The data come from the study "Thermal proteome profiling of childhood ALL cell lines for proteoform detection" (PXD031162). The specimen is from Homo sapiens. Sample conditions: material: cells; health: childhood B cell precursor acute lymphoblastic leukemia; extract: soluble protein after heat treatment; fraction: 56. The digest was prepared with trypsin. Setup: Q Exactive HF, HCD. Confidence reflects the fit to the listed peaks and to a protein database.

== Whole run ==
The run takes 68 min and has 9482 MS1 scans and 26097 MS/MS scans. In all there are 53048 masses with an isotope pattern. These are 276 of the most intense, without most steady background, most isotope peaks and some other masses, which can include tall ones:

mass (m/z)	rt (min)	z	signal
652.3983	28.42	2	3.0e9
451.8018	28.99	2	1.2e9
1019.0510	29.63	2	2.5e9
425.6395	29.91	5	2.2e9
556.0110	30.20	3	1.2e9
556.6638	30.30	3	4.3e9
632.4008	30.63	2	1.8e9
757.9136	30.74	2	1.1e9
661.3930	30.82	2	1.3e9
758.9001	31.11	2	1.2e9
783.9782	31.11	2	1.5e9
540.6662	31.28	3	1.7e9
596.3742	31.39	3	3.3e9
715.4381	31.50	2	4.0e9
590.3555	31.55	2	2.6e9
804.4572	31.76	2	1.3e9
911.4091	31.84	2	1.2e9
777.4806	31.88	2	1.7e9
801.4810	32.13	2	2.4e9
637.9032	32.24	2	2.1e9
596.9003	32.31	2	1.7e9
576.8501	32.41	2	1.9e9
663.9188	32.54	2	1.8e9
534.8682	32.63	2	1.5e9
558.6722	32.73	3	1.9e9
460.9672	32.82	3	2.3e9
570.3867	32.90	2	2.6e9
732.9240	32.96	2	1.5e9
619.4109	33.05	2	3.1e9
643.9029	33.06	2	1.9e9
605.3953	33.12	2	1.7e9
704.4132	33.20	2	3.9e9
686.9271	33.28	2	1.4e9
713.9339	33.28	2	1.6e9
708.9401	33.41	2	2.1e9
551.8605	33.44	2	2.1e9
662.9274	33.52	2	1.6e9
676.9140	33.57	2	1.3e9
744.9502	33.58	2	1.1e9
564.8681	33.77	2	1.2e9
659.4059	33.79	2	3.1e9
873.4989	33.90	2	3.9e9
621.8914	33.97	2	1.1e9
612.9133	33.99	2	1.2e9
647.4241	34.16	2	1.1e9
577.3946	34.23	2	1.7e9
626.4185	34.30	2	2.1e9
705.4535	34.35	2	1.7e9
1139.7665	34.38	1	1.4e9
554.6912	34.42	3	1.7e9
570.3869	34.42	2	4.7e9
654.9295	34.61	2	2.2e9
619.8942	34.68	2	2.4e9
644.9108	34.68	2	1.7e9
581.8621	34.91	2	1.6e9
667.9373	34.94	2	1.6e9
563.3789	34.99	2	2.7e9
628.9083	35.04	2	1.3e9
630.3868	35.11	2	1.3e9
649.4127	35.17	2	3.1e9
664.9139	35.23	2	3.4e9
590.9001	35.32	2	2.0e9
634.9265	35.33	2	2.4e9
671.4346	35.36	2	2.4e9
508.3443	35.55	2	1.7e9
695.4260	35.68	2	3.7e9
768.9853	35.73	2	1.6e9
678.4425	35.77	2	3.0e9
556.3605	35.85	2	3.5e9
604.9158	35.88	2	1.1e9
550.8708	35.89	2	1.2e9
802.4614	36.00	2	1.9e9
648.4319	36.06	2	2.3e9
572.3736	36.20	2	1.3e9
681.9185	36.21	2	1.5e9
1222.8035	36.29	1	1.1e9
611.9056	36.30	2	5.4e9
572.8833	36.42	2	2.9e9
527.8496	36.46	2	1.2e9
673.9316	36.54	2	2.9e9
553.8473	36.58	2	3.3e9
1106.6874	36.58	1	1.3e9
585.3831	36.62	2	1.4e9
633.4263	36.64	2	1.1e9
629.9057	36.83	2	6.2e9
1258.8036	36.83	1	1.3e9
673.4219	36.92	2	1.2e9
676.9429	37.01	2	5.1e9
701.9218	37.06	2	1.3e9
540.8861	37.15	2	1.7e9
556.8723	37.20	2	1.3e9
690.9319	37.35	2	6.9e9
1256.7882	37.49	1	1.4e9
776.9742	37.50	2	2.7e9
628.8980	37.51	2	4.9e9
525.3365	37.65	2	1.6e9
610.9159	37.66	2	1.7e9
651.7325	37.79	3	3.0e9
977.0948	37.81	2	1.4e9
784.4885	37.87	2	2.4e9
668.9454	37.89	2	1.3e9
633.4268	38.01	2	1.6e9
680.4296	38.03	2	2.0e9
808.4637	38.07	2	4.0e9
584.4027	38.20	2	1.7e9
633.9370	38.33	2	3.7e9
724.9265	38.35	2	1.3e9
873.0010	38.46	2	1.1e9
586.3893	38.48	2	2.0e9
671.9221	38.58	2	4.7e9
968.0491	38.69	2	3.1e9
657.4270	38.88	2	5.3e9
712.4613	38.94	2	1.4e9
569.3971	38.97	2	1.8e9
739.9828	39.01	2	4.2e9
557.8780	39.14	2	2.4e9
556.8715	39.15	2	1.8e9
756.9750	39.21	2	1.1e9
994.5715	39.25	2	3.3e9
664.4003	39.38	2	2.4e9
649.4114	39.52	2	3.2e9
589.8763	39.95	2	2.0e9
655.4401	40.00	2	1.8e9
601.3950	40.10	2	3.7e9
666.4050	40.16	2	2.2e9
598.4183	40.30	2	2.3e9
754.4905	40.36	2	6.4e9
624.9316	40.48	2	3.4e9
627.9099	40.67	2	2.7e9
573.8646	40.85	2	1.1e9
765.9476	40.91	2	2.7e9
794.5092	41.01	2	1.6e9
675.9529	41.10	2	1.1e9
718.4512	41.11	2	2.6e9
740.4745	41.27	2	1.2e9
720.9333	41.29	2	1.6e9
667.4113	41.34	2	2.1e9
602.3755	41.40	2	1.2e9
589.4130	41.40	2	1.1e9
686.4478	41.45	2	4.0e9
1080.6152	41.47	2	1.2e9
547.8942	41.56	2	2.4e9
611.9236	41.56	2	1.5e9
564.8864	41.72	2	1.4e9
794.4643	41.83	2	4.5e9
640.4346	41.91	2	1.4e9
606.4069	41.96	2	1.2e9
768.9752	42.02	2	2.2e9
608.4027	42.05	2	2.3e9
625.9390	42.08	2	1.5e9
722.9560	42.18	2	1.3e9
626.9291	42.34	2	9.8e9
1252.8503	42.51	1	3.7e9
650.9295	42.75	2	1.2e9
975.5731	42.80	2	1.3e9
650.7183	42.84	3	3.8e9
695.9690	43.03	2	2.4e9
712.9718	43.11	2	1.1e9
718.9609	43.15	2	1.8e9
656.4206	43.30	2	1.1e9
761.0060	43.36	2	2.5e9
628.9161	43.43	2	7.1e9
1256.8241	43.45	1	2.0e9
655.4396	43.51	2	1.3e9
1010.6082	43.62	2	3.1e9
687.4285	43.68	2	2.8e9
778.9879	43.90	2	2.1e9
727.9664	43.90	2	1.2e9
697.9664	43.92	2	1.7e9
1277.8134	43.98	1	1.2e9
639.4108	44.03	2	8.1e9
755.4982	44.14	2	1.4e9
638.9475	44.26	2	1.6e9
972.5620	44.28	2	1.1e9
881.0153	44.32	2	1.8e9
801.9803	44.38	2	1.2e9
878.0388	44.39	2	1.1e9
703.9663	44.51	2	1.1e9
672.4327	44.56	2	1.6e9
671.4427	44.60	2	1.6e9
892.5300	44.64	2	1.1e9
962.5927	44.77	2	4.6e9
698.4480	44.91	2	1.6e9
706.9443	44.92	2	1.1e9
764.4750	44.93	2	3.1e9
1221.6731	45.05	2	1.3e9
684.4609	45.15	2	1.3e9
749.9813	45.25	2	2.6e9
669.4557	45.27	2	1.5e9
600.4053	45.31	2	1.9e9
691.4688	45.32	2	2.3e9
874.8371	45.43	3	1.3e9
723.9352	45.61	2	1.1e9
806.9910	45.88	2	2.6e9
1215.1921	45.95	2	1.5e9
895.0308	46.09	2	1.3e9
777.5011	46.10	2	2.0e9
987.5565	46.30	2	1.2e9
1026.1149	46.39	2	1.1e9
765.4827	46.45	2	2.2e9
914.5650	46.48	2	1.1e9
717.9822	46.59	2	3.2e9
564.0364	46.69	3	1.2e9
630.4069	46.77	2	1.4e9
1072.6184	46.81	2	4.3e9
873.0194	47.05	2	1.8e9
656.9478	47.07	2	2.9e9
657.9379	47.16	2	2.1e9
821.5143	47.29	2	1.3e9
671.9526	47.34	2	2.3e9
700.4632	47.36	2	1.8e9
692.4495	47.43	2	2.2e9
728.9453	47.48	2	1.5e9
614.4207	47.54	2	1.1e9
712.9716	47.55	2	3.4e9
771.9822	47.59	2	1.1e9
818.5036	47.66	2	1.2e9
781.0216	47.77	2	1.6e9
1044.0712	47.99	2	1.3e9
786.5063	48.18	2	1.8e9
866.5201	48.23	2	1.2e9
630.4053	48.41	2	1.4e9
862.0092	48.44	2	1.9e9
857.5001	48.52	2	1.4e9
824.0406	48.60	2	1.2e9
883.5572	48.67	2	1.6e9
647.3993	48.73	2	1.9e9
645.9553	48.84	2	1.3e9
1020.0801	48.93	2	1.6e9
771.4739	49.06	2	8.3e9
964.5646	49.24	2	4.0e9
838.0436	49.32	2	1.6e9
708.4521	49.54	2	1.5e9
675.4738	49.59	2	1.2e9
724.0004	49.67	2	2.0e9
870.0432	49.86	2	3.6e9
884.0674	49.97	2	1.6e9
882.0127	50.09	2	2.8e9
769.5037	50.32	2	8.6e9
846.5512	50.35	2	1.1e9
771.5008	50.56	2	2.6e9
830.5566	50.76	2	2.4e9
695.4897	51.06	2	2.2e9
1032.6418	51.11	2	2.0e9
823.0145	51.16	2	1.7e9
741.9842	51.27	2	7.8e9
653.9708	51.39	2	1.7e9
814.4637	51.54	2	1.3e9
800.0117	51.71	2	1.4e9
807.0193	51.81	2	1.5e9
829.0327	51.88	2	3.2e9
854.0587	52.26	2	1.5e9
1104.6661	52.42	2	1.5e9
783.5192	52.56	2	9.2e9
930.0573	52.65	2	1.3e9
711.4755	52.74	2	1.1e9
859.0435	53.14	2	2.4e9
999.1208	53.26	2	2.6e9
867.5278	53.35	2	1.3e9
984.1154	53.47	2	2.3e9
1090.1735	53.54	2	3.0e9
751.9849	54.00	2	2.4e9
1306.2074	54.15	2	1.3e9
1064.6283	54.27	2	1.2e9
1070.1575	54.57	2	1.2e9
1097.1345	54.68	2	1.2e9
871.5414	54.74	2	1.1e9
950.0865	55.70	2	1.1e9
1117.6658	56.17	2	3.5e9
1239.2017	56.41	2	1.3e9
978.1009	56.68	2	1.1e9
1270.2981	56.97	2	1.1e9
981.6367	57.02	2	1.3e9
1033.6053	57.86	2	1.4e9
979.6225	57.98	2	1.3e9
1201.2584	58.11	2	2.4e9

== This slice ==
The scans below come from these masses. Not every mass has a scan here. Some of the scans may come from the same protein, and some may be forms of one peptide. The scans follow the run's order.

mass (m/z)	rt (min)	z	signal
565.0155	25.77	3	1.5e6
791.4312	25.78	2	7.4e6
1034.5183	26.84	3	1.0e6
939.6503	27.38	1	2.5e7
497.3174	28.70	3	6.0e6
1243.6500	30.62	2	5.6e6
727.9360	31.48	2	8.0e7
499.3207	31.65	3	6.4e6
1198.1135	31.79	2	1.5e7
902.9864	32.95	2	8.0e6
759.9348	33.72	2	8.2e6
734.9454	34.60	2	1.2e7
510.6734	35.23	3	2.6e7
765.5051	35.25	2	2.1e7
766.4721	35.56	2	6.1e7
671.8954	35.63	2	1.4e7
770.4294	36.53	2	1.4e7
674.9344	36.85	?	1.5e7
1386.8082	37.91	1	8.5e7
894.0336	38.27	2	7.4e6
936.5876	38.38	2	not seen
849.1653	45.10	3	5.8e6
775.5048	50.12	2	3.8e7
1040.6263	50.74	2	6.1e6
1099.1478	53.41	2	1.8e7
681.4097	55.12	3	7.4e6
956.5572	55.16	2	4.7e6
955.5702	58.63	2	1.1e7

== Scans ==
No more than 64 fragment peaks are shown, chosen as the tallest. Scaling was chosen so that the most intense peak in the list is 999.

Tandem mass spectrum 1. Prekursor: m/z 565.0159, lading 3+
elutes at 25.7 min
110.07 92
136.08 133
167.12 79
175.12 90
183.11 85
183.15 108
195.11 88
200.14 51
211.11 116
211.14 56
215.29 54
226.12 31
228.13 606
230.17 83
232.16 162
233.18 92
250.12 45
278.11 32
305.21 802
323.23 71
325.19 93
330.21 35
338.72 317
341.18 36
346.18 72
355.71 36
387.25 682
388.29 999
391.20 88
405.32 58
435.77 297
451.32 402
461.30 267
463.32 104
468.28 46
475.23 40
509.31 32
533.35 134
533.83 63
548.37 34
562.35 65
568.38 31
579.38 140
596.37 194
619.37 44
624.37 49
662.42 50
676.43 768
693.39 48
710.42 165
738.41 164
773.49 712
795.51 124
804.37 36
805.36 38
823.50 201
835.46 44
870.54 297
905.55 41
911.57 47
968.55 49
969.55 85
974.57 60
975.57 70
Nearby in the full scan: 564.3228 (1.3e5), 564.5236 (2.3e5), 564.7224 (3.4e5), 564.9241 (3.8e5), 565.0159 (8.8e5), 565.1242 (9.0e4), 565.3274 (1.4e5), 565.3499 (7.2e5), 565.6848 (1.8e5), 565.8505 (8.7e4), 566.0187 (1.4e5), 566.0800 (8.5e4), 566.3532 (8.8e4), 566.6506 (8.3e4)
Sequence: LNYK[TMTpro]PPPQK[TMTpro]
Est. probability: 99%
Peak assignments:
305.21,tag ion
676.43,y3
773.49,y4
387.25,y4++
228.13,b2
451.32,y1
338.72,y3++
870.54,y5
435.77,y5++
823.50,b4
596.37,int(YK[TMTpro])
710.42,int(NYK[TMTpro])
579.38,y2
136.08,Y immonium
795.51,a4
211.11,b2-NH3
391.20,b3
195.11,int(PP)
167.12,int(PP-CO)
562.35,y2-NH3
200.14,a2
250.12,int(NY-CO)
330.21,y3-NH3++
278.11,int(NY)
509.31,b6++
226.12,int(PQ)
568.38,int(YK[TMTpro]-CO)

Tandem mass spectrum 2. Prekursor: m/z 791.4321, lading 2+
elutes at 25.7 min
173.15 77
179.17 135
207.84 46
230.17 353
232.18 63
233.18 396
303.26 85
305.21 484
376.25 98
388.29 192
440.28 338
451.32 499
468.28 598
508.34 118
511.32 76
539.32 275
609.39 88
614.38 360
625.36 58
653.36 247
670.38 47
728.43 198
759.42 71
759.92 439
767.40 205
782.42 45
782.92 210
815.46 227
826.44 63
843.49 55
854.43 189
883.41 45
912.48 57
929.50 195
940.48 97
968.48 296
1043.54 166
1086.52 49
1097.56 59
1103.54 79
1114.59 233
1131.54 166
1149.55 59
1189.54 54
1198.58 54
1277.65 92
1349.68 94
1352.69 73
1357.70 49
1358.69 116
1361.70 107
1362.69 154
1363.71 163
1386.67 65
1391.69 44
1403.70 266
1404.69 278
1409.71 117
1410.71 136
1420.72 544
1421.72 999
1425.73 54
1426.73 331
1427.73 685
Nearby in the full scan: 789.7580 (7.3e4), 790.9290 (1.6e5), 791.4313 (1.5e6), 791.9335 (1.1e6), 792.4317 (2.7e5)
Sequence: [TMTpro]-YANNSNYK[TMTpro]
Est. probability: 99%
Peak assignments:
468.28,b1
451.32,y1
305.21,tag ion
614.38,y2
440.28,a1
968.48,b6
539.32,b2
653.36,b3
1114.59,y7
815.46,y4
782.92,precursor-NH3++
767.40,b4
728.43,y3
929.50,y5
854.43,b5
1131.54,b7
1043.54,y6
940.48,a6
1103.54,a7
511.32,a2
826.44,a5
1097.56,y7-NH3
625.36,a3
912.48,y5-NH3
782.42,precursor-H2O++

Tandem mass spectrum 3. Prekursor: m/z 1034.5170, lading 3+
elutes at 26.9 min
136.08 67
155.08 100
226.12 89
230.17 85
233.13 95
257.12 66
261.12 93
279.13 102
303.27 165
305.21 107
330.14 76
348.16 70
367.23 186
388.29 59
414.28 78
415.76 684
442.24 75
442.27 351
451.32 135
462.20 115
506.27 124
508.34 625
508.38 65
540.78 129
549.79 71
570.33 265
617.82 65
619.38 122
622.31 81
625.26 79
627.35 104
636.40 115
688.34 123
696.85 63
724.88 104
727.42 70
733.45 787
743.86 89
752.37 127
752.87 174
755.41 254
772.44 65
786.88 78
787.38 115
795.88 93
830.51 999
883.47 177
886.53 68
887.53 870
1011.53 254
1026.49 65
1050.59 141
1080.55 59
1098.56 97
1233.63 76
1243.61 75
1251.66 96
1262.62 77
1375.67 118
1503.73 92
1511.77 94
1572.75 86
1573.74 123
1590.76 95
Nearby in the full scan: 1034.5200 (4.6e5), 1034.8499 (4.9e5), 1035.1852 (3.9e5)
Sequence: [TMTpro]-HQGQQQSYNQSPYSNYGPPQGK[TMTpro]
Est. probability: 99%
Peak assignments:
830.51,y5
887.53,y6
733.45,y4
415.76,y5++
508.34,y2
442.27,b1
570.33,b2
755.41,b4
1011.53,b6
367.23,y4++
883.47,b5
752.87,b10++ iso1
1050.59,y7
451.32,y1
540.78,b7-H2O++
752.37,b10++
506.27,b6++
688.34,b9++
1573.74,b11-NH3
619.38,y3-NH3
1375.67,b9
462.20,int(PYSN)
636.40,y3
787.38,b11-NH3++
305.21,tag ion
627.35,b3
155.08,int(GP)
1098.56,b7
1251.66,y9
1590.76,b11
233.13,int(PY-CO)
1511.77,y11
261.12,int(PY)
795.88,b11++
1503.73,b10
226.12,int(PQ)
743.86,b10-NH3++
1572.75,b11-H2O
622.31,b8-H2O++
625.26,int(PYSNY)
414.28,a1
786.88,b11-H2O++
330.14,int(NQS)
1243.61,b8-H2O
442.24,b5++
549.79,b7++
727.42,a4
348.16,int(SPY)
136.08,Y immonium
257.12,int(QQ)
617.82,y9-NH3++
1080.55,b7-H2O

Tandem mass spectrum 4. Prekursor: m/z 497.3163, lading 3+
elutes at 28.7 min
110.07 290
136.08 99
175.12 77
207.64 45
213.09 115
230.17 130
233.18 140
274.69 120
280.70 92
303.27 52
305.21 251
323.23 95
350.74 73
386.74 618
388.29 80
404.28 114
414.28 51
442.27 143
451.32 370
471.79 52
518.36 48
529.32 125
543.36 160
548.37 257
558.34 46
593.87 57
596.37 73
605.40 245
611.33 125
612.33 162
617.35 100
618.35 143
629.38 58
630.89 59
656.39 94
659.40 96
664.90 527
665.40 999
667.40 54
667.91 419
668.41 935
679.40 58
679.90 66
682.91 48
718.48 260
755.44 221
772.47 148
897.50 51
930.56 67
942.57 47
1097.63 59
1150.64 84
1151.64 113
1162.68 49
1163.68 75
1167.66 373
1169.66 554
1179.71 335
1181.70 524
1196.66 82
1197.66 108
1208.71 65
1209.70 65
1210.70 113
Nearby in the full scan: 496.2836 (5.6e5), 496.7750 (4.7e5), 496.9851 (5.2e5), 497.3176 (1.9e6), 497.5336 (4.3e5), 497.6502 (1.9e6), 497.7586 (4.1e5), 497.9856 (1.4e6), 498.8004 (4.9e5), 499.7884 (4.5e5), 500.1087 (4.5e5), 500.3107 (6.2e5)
Sequence: [TMTpro]-VRPDLGPK[TMTpro]
Est. probability: 99%
Peak assignments:
386.74,b4++
451.32,y1
718.48,y4
548.37,y2
305.21,tag ion
605.40,y3
755.44,b4-NH3
543.36,b2-NH3
772.47,b4
274.69,y2++
404.28,b1
280.70,b2++
930.56,y6
471.79,b6++
942.57,b6

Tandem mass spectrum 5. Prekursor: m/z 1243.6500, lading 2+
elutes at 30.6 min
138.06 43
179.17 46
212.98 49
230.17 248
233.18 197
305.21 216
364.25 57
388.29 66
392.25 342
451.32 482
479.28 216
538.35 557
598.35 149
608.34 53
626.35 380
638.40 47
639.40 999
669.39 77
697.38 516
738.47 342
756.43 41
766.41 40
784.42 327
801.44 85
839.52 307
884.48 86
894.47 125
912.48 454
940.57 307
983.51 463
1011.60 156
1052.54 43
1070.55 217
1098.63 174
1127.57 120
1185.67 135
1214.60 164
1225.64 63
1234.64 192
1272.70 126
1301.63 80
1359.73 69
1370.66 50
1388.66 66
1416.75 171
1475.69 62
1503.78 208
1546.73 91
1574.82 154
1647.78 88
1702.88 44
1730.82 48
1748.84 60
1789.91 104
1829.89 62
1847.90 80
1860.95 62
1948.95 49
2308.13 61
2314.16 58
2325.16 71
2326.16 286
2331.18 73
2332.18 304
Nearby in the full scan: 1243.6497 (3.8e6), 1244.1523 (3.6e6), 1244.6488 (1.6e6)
Sequence: [TMTpro]-SSFASQASGSSSSATTVTSK[TMTpro]
Est. probability: 99%
Peak assignments:
639.40,y3
538.35,y2
697.38,b4
451.32,y1
983.51,b7
912.48,b6
626.35,b3
392.25,b1
738.47,y4
784.42,b5
940.57,y6
839.52,y5
1070.55,b8
305.21,tag ion
479.28,b2
1503.78,y13
1234.64,precursor-H2O++
1098.63,y8
1416.75,y12
1214.60,b10
1011.60,y7
1574.82,y14
598.35,a3
1185.67,y9
1272.70,y10
894.47,b6-H2O
1127.57,b9
1789.91,y16
1546.73,b14
1647.78,b15
884.48,a6
1847.90,b17
1301.63,b11
669.39,a4
1359.73,y11
1388.66,b12
1860.95,y17
1475.69,b13
1829.89,b17-H2O
1748.84,b16
364.25,a1
608.34,b3-H2O
1370.66,b12-H2O
1948.95,b18
1730.82,b16-H2O
1702.88,y15
1052.54,b8-H2O
756.43,a5
766.41,b5-H2O

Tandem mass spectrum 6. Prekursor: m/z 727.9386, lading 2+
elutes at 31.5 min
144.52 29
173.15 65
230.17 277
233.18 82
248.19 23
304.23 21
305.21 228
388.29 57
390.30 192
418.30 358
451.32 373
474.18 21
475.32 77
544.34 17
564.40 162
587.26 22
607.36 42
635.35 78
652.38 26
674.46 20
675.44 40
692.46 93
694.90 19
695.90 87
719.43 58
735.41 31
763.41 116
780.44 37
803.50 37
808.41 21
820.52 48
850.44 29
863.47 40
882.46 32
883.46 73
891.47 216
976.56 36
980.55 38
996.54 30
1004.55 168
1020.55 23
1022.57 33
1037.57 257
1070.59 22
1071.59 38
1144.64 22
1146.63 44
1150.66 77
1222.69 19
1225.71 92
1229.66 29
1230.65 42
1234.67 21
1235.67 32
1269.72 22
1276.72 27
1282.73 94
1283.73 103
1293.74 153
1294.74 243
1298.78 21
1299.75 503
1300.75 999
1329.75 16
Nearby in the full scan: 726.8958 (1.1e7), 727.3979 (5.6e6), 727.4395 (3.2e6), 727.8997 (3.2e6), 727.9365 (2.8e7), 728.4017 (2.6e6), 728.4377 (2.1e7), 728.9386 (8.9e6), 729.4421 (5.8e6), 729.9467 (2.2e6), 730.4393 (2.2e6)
Sequence: [TMTpro]-IGC[Carbamidomethyl]QQLK[TMTpro]
Est. probability: 99%
Peak assignments:
451.32,y1
418.30,b1
1037.57,y6
305.21,tag ion
891.47,b5
390.30,a1
1004.55,b6
564.40,y2
763.41,b4
692.46,y3
635.35,b3
475.32,b2
719.43,precursor-NH3++
820.52,y4
607.36,a3
863.47,a5
675.44,y3-NH3
980.55,y5
803.50,y4-NH3
976.56,a6
735.41,a4
1020.55,y6-NH3
474.18,int(GC[Carbamidomethyl]QQ)
674.46,y3-H2O

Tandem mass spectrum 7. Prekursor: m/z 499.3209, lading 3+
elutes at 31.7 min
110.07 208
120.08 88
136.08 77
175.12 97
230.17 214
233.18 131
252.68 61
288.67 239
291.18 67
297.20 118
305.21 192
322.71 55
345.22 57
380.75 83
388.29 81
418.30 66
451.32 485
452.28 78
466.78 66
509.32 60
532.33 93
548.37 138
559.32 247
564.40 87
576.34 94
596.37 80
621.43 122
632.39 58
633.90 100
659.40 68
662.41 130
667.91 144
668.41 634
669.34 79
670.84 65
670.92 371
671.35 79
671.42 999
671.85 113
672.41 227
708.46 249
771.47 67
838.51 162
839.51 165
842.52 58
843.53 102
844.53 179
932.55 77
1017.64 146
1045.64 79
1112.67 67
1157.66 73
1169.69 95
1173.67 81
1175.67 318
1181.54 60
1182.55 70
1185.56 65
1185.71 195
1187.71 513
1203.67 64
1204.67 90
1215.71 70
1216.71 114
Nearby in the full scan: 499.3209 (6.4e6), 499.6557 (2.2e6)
Sequence: [TMTpro]-RDIVSGLK[TMTpro]
Est. probability: 99%
Peak assignments:
671.42,b3-H2O
451.32,y1
708.46,y4
559.32,b2-NH3
288.67,b2++
672.41,b3-NH3
305.21,tag ion
1017.64,a7
621.43,y3
576.34,b2
564.40,y2
1045.64,b7
932.55,b6
771.47,b4-NH3
466.78,b6++
345.22,b3++

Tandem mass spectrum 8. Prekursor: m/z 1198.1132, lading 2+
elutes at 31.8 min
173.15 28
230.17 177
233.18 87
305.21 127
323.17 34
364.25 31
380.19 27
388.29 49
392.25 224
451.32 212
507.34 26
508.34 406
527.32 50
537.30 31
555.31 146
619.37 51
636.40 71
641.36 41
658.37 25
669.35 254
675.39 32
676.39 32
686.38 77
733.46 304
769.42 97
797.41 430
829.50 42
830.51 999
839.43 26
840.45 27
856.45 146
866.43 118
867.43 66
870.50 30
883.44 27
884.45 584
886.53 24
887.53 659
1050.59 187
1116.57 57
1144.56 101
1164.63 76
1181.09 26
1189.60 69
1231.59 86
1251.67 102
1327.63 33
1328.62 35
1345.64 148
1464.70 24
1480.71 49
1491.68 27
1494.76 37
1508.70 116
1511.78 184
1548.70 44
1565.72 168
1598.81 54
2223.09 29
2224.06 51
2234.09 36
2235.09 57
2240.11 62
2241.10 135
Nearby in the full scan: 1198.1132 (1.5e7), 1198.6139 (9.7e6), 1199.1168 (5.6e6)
Compared with scan 3, the neutral mass is about 706.32 Da lighter. The peaks in common include scan 3's y2, y3, y4, y5, y6, y7, y9 and y11. Moved by the same mass: scan 3's b7 to 392.25 (b1 here), b9 to 669.35 (b3 here), b10 to 797.41 (b4 here), b11 to 884.45 (b5 here).
Sequence: [TMTpro]-SYNQSPYSNYGPPQGK[TMTpro]
Est. probability: 99%
Peak assignments:
830.51,y5
887.53,y6
884.45,b5
797.41,b4
508.34,y2
733.46,y4
669.35,b3
392.25,b1
451.32,y1
1050.59,y7
1511.78,y11
1565.72,b11
1345.64,b9
555.31,b2
856.45,a5
305.21,tag ion
866.43,b5-H2O
1508.70,b10
1251.67,y9
1144.56,b7
769.42,a4
1231.59,b8
1164.63,y8
636.40,y3
1189.60,precursor-NH3++
867.43,b5-NH3
1116.57,a7
1598.81,y12
619.37,y3-NH3
527.32,a2
1480.71,a10
1548.70,b11-NH3
641.36,a3
1494.76,y11-NH3
1328.62,b9-NH3
323.17,int(PPQ)
1327.63,b9-H2O
537.30,b2-H2O
364.25,a1
870.50,y6-NH3
380.19,int(GPPQ)
1491.68,b10-NH3

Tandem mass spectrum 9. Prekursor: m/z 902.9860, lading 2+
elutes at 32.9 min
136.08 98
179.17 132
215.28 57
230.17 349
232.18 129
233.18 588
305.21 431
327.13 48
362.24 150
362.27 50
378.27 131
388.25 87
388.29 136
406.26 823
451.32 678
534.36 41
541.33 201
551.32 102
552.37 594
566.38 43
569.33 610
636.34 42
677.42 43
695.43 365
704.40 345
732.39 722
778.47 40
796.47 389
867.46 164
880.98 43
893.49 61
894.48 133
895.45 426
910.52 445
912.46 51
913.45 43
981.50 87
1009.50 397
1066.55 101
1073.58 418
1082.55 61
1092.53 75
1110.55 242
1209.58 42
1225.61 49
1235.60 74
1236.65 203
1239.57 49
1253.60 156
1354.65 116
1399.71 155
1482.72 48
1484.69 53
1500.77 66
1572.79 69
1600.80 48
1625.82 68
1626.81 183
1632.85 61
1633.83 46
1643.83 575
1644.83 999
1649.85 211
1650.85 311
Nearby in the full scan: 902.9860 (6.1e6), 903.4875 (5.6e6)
Sequence: [TMTpro]-TYYYNTE[Methyl]TK[TMTpro]
Est. probability: 90%
Peak assignments:
406.26,b1
732.39,b3
451.32,y1
569.33,b2
552.37,y2
910.52,y5
305.21,tag ion
895.45,b4
1073.58,y6
1009.50,b5
796.47,y4
695.43,y3
704.40,a3
1110.55,b6
1236.65,y7
541.33,a2
867.46,a4
1253.60,b7
1399.71,y8
894.48,precursor-NH3++
378.27,a1
1354.65,b8
551.32,b2-H2O
136.08,Y immonium
981.50,a5
1092.53,b6-H2O
1235.60,b7-H2O
1082.55,a6
893.49,y5-NH3
1225.61,a7
327.13,int(YY)
677.42,y3-H2O
534.36,y2-H2O
778.47,y4-H2O

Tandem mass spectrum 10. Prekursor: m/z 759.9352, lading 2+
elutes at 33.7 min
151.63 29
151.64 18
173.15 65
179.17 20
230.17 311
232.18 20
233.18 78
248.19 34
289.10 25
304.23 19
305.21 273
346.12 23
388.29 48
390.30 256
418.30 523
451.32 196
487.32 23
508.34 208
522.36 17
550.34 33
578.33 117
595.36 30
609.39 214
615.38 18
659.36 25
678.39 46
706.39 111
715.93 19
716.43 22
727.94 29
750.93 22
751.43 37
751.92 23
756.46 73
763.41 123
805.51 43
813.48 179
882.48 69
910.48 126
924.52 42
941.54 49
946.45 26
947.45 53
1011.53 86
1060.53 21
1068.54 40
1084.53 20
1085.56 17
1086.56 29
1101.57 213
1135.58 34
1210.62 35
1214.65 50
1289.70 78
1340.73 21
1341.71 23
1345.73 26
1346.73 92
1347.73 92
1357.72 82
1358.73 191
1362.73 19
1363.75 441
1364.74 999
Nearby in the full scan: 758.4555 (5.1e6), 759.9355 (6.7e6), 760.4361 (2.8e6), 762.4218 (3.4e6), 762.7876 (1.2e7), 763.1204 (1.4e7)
Sequence: [TMTpro]-IC[Carbamidomethyl]QGFTGK[TMTpro]
Est. probability: 99%
Peak assignments:
418.30,b1
305.21,tag ion
390.30,a1
609.39,y3
1101.57,y7
508.34,y2
451.32,y1
813.48,y5
910.48,b5
763.41,b4
578.33,b2
706.39,b3
1011.53,b6
756.46,y4
882.48,a5
941.54,y6
678.39,a3
924.52,y6-NH3
1068.54,b7
751.43,precursor-H2O++ iso1
550.34,a2
289.10,int(C[Carbamidomethyl]Q)
346.12,int(C[Carbamidomethyl]QG)
750.93,precursor-H2O++
1084.53,y7-NH3

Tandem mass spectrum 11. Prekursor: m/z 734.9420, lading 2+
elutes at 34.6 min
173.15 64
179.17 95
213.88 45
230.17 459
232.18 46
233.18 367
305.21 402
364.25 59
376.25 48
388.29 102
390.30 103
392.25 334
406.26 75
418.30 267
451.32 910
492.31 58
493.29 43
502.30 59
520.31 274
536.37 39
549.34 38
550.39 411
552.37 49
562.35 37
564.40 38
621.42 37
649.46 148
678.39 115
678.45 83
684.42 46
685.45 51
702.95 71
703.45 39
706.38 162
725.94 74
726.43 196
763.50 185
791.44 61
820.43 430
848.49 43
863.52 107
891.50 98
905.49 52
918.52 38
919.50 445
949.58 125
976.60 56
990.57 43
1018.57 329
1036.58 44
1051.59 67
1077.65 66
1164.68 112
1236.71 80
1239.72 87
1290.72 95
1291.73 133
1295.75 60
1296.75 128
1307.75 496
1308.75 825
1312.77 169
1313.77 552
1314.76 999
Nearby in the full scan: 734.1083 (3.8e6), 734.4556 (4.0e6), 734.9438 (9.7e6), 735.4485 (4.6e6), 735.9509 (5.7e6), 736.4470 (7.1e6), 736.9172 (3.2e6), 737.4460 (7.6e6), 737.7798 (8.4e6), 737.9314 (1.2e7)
Sequence: [TMTpro]-SQWNVVK[TMTpro]
Est. probability: 99%
Peak assignments:
451.32,y1
919.50,b5
820.43,b4
550.39,y2
305.21,tag ion
392.25,b1
1018.57,b6
520.31,b2
726.43,precursor-NH3++
763.50,y4
706.38,b3
649.46,y3
949.58,y5
678.39,a3
891.50,a5
725.94,precursor-H2O++
502.30,b2-H2O
364.25,a1
492.31,a2
990.57,a6

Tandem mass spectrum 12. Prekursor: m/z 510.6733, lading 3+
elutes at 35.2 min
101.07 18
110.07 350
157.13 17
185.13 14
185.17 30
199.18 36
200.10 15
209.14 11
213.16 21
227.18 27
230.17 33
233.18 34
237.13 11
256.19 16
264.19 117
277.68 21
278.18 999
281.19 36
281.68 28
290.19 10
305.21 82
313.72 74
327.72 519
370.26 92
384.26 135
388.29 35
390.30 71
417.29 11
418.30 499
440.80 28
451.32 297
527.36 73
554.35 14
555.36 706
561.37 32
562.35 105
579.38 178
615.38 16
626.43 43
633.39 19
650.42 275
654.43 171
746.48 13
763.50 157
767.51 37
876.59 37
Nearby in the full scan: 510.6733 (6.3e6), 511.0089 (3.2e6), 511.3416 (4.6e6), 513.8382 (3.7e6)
Sequence: [TMTpro]-IHVILAQK[TMTpro]
Est. probability: 99%
Peak assignments:
278.18,b2++
555.36,b2
327.72,b3++
418.30,b1
110.07,H immonium
451.32,y1
650.42,y3
579.38,y2
654.43,b3
763.50,y4
384.26,b4++
562.35,y2-NH3
305.21,tag ion
527.36,a2
390.30,a1
626.43,a3
767.51,b4
876.59,y5
199.18,int(IL-CO)
561.37,y2-H2O
185.17,int(VI-CO)
440.80,b5++
281.68,y2-NH3++
227.18,int(IL)
213.16,int(VI)
633.39,y3-NH3
101.07,Q immonium
157.13,int(LA-CO)
200.10,int(AQ)
185.13,int(LA)
746.48,y4-NH3
209.14,int(HV-CO)
237.13,int(HV)
290.19,y2++

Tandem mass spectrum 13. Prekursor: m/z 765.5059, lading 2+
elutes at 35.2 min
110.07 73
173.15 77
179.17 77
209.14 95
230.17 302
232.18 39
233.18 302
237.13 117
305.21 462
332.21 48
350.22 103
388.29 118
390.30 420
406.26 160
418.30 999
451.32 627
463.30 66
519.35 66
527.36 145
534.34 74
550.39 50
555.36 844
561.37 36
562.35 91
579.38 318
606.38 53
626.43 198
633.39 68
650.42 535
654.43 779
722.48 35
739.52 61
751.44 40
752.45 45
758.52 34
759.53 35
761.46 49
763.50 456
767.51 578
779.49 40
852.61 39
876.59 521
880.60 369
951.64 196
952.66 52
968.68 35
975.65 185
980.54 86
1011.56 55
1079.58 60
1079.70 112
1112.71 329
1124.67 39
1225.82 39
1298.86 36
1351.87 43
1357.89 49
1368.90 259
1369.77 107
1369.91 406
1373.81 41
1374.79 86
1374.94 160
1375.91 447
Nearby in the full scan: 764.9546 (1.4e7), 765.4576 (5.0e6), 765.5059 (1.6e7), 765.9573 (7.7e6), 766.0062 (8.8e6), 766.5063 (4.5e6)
Same neutral mass as scan 12, at another charge and at about the same time. The peaks in common include that scan's b2, b3, b4, y1, y2, y3, y4 and y5.
Sequence: [TMTpro]-IHVILAQK[TMTpro]
Est. probability: 99%
Peak assignments:
418.30,b1
555.36,b2
654.43,b3
451.32,y1
767.51,b4
650.42,y3
876.59,y5
305.21,tag ion
763.50,y4
390.30,a1
880.60,b5
1112.71,y7
579.38,y2
626.43,a3
951.64,b6
975.65,y6
527.36,a2
237.13,int(HV)
350.22,int(HVI)
209.14,int(HV-CO)
562.35,y2-NH3
110.07,H immonium
633.39,y3-NH3
463.30,int(HVIL)
739.52,a4

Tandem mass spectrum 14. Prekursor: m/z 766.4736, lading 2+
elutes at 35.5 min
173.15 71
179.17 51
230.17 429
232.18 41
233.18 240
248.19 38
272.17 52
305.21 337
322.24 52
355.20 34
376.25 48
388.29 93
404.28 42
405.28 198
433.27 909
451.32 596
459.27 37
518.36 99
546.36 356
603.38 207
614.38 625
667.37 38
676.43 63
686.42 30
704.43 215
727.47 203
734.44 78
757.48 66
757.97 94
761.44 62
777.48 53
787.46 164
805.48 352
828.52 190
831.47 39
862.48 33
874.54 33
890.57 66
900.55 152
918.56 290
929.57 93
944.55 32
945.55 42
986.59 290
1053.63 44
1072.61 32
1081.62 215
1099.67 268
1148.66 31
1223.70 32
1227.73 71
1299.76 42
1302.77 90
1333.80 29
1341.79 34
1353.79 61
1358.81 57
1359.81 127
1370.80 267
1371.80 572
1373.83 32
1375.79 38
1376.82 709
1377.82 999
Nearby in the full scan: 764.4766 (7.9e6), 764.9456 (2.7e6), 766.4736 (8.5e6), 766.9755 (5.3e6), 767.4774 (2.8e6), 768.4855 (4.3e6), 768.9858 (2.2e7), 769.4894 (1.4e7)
Sequence: [TMTpro]-QLGTTIYK[TMTpro]
Est. probability: 99%
Peak assignments:
433.27,b1
614.38,y2
451.32,y1
546.36,b2
805.48,b5
305.21,tag ion
918.56,b6
986.59,y6
1099.67,y7
1081.62,b7
704.43,b4
603.38,b3
727.47,y3
405.28,a1
828.52,y4
787.46,b5-H2O
900.55,b6-H2O
518.36,a2
757.97,precursor-NH3++
929.57,y5
890.57,a6
676.43,a4
777.48,a5
1053.63,a7
686.42,b4-H2O

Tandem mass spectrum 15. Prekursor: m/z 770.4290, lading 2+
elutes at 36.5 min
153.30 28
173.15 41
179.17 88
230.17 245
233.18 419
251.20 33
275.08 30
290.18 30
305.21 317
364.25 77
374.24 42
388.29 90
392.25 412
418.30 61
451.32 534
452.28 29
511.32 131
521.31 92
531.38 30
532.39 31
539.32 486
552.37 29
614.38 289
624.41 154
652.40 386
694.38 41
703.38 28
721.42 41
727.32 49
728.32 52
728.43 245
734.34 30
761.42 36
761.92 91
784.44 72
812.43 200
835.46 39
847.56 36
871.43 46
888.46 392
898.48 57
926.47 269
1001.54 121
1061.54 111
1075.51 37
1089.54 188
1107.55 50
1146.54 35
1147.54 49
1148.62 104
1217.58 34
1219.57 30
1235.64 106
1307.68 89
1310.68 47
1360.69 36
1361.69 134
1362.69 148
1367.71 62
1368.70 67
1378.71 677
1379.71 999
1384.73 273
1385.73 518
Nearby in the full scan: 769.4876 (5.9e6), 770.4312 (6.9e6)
Sequence: [TMTpro]-SFIC[Carbamidomethyl]NYK[TMTpro]
Est. probability: 99%
Peak assignments:
451.32,y1
539.32,b2
392.25,b1
888.46,y4
652.40,b3
305.21,tag ion
614.38,y2
926.47,b5
728.43,y3
812.43,b4
1089.54,b6
624.41,a3
511.32,a2
1001.54,y5
1061.54,a6
1148.62,y6
521.31,b2-H2O
761.92,precursor-NH3++
364.25,a1
784.44,a4
898.48,a5
871.43,y4-NH3
761.42,precursor-H2O++
275.08,int(C[Carbamidomethyl]N)

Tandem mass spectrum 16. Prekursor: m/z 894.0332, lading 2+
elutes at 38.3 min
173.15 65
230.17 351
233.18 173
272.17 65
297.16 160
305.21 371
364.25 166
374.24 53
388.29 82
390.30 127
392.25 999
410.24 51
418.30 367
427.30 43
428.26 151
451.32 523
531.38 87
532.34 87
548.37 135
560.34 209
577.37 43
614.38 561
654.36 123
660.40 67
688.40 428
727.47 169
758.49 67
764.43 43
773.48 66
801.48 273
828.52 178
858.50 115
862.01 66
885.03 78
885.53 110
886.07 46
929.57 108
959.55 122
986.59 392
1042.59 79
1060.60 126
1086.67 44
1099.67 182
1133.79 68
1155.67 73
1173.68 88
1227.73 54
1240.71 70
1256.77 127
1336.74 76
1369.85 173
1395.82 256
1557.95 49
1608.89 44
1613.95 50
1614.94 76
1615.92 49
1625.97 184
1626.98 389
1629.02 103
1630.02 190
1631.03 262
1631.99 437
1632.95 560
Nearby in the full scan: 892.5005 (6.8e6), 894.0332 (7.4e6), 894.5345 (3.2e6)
Relative to scan 14, this peptide measures about 255.12 Da heavier. Shared peaks include that scan's y1, y2, y3, y4, y5, y6 and y7. Shifted by that mass: scan 14's b1 to 688.40 (b4 here), b2 to 801.48 (b5 here), b3 to 858.50 (b6 here), b4 to 959.55 (b7 here), b5 to 1060.60 (b8 here).
Sequence: [TMTpro]-SPAQLGTTIYK[TMTpro]
Est. probability: 99%
Peak assignments:
392.25,b1
614.38,y2
451.32,y1
688.40,b4
986.59,y6
305.21,tag ion
801.48,b5
1395.82,y10
560.34,b3
1099.67,y7
828.52,y4
727.47,y3
364.25,a1
297.16,int(PAQ)
1060.60,b8
959.55,b7
858.50,b6
885.53,precursor-NH3++
929.57,y5
1173.68,b9
532.34,a3
1042.59,b8-H2O
885.03,precursor-H2O++
1336.74,b10
1155.67,b9-H2O
660.40,a4
773.48,a5
1227.73,y8
410.24,int(PAQL)

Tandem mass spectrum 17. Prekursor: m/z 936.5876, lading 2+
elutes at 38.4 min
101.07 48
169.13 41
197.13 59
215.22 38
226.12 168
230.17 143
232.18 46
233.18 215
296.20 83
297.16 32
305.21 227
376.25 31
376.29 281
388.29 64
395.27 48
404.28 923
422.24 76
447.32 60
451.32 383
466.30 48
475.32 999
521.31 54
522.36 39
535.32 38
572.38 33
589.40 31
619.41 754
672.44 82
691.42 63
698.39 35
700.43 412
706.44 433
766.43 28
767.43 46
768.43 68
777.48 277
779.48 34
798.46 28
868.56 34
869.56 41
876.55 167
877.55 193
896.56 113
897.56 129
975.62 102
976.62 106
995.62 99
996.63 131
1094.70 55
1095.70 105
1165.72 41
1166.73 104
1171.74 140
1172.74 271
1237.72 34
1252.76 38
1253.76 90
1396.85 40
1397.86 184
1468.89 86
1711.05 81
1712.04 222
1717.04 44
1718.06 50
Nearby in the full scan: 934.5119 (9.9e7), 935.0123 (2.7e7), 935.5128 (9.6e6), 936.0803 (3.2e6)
Sequence: no peptide assigned

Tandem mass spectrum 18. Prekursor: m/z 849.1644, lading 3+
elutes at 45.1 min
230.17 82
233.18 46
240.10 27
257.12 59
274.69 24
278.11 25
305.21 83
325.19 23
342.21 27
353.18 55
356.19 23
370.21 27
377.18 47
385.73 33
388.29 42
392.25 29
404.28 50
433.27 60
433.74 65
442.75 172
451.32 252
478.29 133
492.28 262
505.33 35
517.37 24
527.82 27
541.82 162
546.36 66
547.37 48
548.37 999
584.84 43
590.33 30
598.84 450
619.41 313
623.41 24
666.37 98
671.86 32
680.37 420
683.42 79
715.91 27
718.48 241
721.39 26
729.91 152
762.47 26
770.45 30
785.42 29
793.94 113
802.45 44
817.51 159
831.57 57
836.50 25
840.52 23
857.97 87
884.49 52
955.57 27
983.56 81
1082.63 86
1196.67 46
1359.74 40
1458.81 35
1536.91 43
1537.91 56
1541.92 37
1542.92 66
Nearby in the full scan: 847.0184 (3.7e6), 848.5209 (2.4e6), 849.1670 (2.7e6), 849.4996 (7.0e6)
Sequence: [TMTpro]-QLHSNVVNYVQQIVAPK[TMTpro]
Est. probability: 99%
Peak assignments:
548.37,y2
598.84,b8++
680.37,b9++
619.41,y3
492.28,b6++
451.32,y1
718.48,y4
442.75,b5++
541.82,b7++
729.91,b10++
793.94,b11++
857.97,b12++
1082.63,b7
305.21,tag ion
983.56,b6
683.42,b3
546.36,b2
433.74,b5-H2O++
433.27,b1
257.12,int(QQ)
831.57,y5
884.49,b5
377.18,int(VNY)
1196.67,b8
1359.74,b9
1458.81,b10
385.73,b4++
671.86,b9-NH3++
770.45,b4
590.33,b8-NH3++
785.42,b11-NH3++
370.21,int(QQI)
342.21,b3++
955.57,a6
721.39,b10-NH3++
278.11,int(NY)
274.69,y2++
356.19,int(VQQ)

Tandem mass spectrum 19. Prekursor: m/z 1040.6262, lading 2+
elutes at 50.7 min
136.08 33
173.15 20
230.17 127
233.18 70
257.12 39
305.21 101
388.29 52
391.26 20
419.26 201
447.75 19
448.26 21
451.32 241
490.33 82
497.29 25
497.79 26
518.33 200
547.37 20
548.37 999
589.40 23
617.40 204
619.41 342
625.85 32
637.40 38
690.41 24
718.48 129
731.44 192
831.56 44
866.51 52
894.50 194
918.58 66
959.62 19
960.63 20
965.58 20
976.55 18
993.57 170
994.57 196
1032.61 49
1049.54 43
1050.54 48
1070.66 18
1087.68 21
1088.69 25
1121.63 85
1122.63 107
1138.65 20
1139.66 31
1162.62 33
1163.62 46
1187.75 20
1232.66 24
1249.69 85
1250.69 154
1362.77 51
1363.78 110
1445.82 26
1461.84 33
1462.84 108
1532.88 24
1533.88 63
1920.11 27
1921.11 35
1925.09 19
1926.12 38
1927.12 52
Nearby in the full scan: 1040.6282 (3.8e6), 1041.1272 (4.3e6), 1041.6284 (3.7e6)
Relative to scan 18, the neutral mass is about 465.23 Da lighter. Shared peaks include that scan's y1, y2, y3, y4 and y5. Shifted by that mass: scan 18's b5 to 419.26 (b1 here), b6 to 518.33 (b2 here), b7 to 617.40 (b3 here), b8 to 731.44 (b4 here), b9 to 894.50 (b5 here).
Sequence: [TMTpro]-NVVNYVQQIVAPK[TMTpro]
Est. probability: 99%
Peak assignments:
548.37,y2
619.41,y3
451.32,y1
617.40,b3
419.26,b1
518.33,b2
994.57,b6 iso1
894.50,b5
731.44,b4
993.57,b6
718.48,y4
1122.63,b7 iso1
305.21,tag ion
1121.63,b7
1249.69,b8
490.33,a2
866.51,a5
1362.77,b9
831.56,y5
257.12,int(QQ)
136.08,Y immonium
1461.84,b10
1088.69,y7 iso1
1532.88,b11
1232.66,b8-NH3
589.40,a3
1087.68,y7
391.26,a1
960.63,y6 iso1
965.58,a6
959.62,y6
976.55,b6-NH3
1070.66,y7-NH3

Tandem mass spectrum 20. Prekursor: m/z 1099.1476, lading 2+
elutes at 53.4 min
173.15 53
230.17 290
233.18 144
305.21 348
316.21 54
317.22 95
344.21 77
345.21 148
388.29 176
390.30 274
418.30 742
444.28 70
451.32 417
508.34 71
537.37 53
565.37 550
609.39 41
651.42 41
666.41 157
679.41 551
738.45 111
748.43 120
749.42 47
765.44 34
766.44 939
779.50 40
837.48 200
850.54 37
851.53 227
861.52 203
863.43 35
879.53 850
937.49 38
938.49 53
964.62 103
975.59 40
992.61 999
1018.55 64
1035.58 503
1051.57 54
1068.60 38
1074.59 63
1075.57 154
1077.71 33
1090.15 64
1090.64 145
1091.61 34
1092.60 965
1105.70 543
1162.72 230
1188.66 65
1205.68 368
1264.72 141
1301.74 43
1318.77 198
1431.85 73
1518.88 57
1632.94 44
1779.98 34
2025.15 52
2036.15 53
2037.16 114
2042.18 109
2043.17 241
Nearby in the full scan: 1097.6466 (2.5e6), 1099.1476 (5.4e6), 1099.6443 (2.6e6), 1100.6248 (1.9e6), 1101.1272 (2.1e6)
Sequence: [TMTpro]-LFNSLLLGPTASNNK[TMTpro]
Est. probability: 99%
Peak assignments:
992.61,b6
1092.60,y8
766.44,b4
879.53,b5
418.30,b1
679.41,b3
565.37,b2
1105.70,b7
1035.58,y7
451.32,y1
1205.68,y9
305.21,tag ion
390.30,a1
1162.72,b8
851.53,a5
861.52,b5-H2O
837.48,y5
1318.77,y10
1075.57,y8-NH3
1090.64,precursor-NH3++
748.43,b4-H2O
738.45,a4
964.62,a6
1431.85,b11
1188.66,y9-NH3
1018.55,y7-NH3
1074.59,y8-H2O
1518.88,b12
537.37,a2
749.42,b4-NH3
1632.94,b13
1301.74,y10-NH3
651.42,a3
975.59,b6-NH3
1779.98,y14

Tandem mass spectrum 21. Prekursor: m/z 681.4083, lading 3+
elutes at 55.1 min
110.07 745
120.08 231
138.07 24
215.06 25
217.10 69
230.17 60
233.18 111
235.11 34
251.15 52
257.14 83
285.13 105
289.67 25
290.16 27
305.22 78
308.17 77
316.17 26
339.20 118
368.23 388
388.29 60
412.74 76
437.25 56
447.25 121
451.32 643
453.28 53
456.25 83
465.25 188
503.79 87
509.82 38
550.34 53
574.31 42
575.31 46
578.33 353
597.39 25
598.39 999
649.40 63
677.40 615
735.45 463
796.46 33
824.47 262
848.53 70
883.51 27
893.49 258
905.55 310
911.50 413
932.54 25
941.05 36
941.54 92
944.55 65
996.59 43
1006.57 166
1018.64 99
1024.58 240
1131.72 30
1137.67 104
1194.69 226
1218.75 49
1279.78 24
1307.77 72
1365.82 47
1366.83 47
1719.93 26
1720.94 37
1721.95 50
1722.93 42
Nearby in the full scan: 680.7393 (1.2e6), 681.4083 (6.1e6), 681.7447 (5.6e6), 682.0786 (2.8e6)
Sequence: [TMTpro]-C[Carbamidomethyl]LVFSLIGLHFK[TMTpro]
Est. probability: 99%
Peak assignments:
598.39,y2
110.07,H immonium
451.32,y1
677.40,b3
735.45,y3
911.50,b5
368.23,y3++
578.33,b2
905.55,y5
824.47,b4
893.49,b5-H2O
1024.58,b6
120.08,F immonium
1194.69,b8
465.25,b1
1006.57,b6-H2O
285.13,int(HF)
1137.67,b7
1018.64,y6
257.14,int(HF-CO)
305.22,tag ion
308.17,int(GLH)
1307.77,b9
848.53,y4
217.10,int(FS-H2O)
649.40,a3
437.25,a1
453.28,y5++
550.34,a2
251.15,int(LH)
1218.75,y8
1366.83,y9 iso1
1365.82,y9
996.59,a6
509.82,y6++
235.11,int(FS)
1131.72,y7
883.51,a5
1279.78,a9

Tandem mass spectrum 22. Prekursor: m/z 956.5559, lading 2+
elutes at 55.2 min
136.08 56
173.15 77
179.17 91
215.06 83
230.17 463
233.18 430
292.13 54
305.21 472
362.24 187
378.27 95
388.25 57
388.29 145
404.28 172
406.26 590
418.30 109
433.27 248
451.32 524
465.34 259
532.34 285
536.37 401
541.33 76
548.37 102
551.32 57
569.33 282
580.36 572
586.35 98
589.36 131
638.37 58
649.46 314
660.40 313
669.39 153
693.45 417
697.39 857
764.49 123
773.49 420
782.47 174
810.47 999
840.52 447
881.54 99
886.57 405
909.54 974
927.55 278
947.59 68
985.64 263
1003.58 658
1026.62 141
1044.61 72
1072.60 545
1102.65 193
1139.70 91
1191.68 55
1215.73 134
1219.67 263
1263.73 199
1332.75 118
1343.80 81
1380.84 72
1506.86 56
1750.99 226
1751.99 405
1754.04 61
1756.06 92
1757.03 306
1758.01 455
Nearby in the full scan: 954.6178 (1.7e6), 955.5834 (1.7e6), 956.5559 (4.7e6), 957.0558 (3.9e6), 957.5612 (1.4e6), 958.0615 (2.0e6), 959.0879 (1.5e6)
Sequence: unassigned

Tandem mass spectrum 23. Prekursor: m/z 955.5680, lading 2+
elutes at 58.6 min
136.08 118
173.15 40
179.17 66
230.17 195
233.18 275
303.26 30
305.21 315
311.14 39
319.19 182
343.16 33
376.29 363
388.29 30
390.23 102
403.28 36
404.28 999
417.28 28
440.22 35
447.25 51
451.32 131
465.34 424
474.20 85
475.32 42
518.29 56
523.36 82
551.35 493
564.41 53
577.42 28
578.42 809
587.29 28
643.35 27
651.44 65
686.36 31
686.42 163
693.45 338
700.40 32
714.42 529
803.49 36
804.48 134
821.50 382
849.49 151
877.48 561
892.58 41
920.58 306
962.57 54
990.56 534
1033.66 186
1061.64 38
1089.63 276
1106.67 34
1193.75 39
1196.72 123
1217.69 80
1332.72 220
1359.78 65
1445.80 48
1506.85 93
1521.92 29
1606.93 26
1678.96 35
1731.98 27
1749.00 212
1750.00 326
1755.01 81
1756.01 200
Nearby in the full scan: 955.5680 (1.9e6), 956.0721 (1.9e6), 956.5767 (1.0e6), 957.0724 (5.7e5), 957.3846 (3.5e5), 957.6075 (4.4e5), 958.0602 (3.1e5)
Sequence: not identified

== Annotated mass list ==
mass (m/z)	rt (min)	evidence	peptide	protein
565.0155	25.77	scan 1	LNYK[TMTpro]PPPQK[TMTpro]	ARHGDIB
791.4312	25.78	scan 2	[TMTpro]-YANNSNYK[TMTpro]	MAGOHB (or a close relative)
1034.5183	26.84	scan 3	[TMTpro]-HQGQQQSYNQSPYSNYGPPQGK[TMTpro]	ILF3
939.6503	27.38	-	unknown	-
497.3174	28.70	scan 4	[TMTpro]-VRPDLGPK[TMTpro]	KDM3B (or a close relative)
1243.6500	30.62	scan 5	[TMTpro]-SSFASQASGSSSSATTVTSK[TMTpro]	KDM3B
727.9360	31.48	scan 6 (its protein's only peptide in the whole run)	[TMTpro]-IGC[Carbamidomethyl]QQLK[TMTpro]	PTPRR (or a close relative) (rests on one peptide)
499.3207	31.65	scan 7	[TMTpro]-RDIVSGLK[TMTpro]	ARHGDIB
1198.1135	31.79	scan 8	[TMTpro]-SYNQSPYSNYGPPQGK[TMTpro]	ILF3
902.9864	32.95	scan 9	[TMTpro]-TYYYNTE[Methyl]TK[TMTpro]	PRPF40A
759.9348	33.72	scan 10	[TMTpro]-IC[Carbamidomethyl]QGFTGK[TMTpro]	SUCLG1
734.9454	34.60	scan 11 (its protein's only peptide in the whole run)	[TMTpro]-SQWNVVK[TMTpro]	SESTD1 (rests on one peptide)
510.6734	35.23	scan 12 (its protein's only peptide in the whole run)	[TMTpro]-IHVILAQK[TMTpro]	MCMBP (rests on one peptide)
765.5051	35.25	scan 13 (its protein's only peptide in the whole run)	[TMTpro]-IHVILAQK[TMTpro]	MCMBP (rests on one peptide)
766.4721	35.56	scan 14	[TMTpro]-QLGTTIYK[TMTpro]	SUCLG1
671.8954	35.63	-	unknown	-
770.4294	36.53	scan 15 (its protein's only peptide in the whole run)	[TMTpro]-SFIC[Carbamidomethyl]NYK[TMTpro]	ATXN3L (or a close relative) (rests on one peptide)
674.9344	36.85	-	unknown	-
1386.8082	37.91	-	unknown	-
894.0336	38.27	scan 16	[TMTpro]-SPAQLGTTIYK[TMTpro]	SUCLG1
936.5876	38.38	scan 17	unknown	-
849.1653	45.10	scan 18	[TMTpro]-QLHSNVVNYVQQIVAPK[TMTpro]	RNPEP
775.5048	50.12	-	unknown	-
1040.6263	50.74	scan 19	[TMTpro]-NVVNYVQQIVAPK[TMTpro]	RNPEP
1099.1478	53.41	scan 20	[TMTpro]-LFNSLLLGPTASNNK[TMTpro]	KDM3B
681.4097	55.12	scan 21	[TMTpro]-C[Carbamidomethyl]LVFSLIGLHFK[TMTpro]	MAGOHB (or a close relative)
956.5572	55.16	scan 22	unknown	-
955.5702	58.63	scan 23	unknown	-

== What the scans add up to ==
- Scans 1 and 7: 2 peptides of Rho GDP-dissociation inhibitor 2 (ARHGDIB, P52566). These scans cover residues 22-30 and 117-124 of its 201 residues.
- Scans 2 and 21: 2 peptides of Protein mago nashi homolog 2 (MAGOHB, Q96A72). These scans cover residues 36-43 and 133-144 of its 148 residues. Each could also come from a close relative.
- Scans 3 and 8: 2 peptides of Interleukin enhancer-binding factor 3 (ILF3, Q12906). These scans cover residues 752-773 of its 894 residues.
- Scans 4, 5 and 20: 3 peptides of Lysine-specific demethylase 3B (KDM3B, Q7LBC6). These scans cover residues 650-669, 1273-1287 and 1532-1539 of its 1761 residues. 1 of the peptides could also come from a close relative.
- Scans 10, 14 and 16: 3 peptides of Succinate--CoA ligase [ADP/GDP-forming] subunit alpha, mitochondrial (SUCLG1, P53597). These scans cover residues 59-66 and 328-338 of its 346 residues.
- Scans 18 and 19: 2 peptides of Aminopeptidase B (RNPEP, Q9H4A4). These scans cover residues 632-648 of its 650 residues.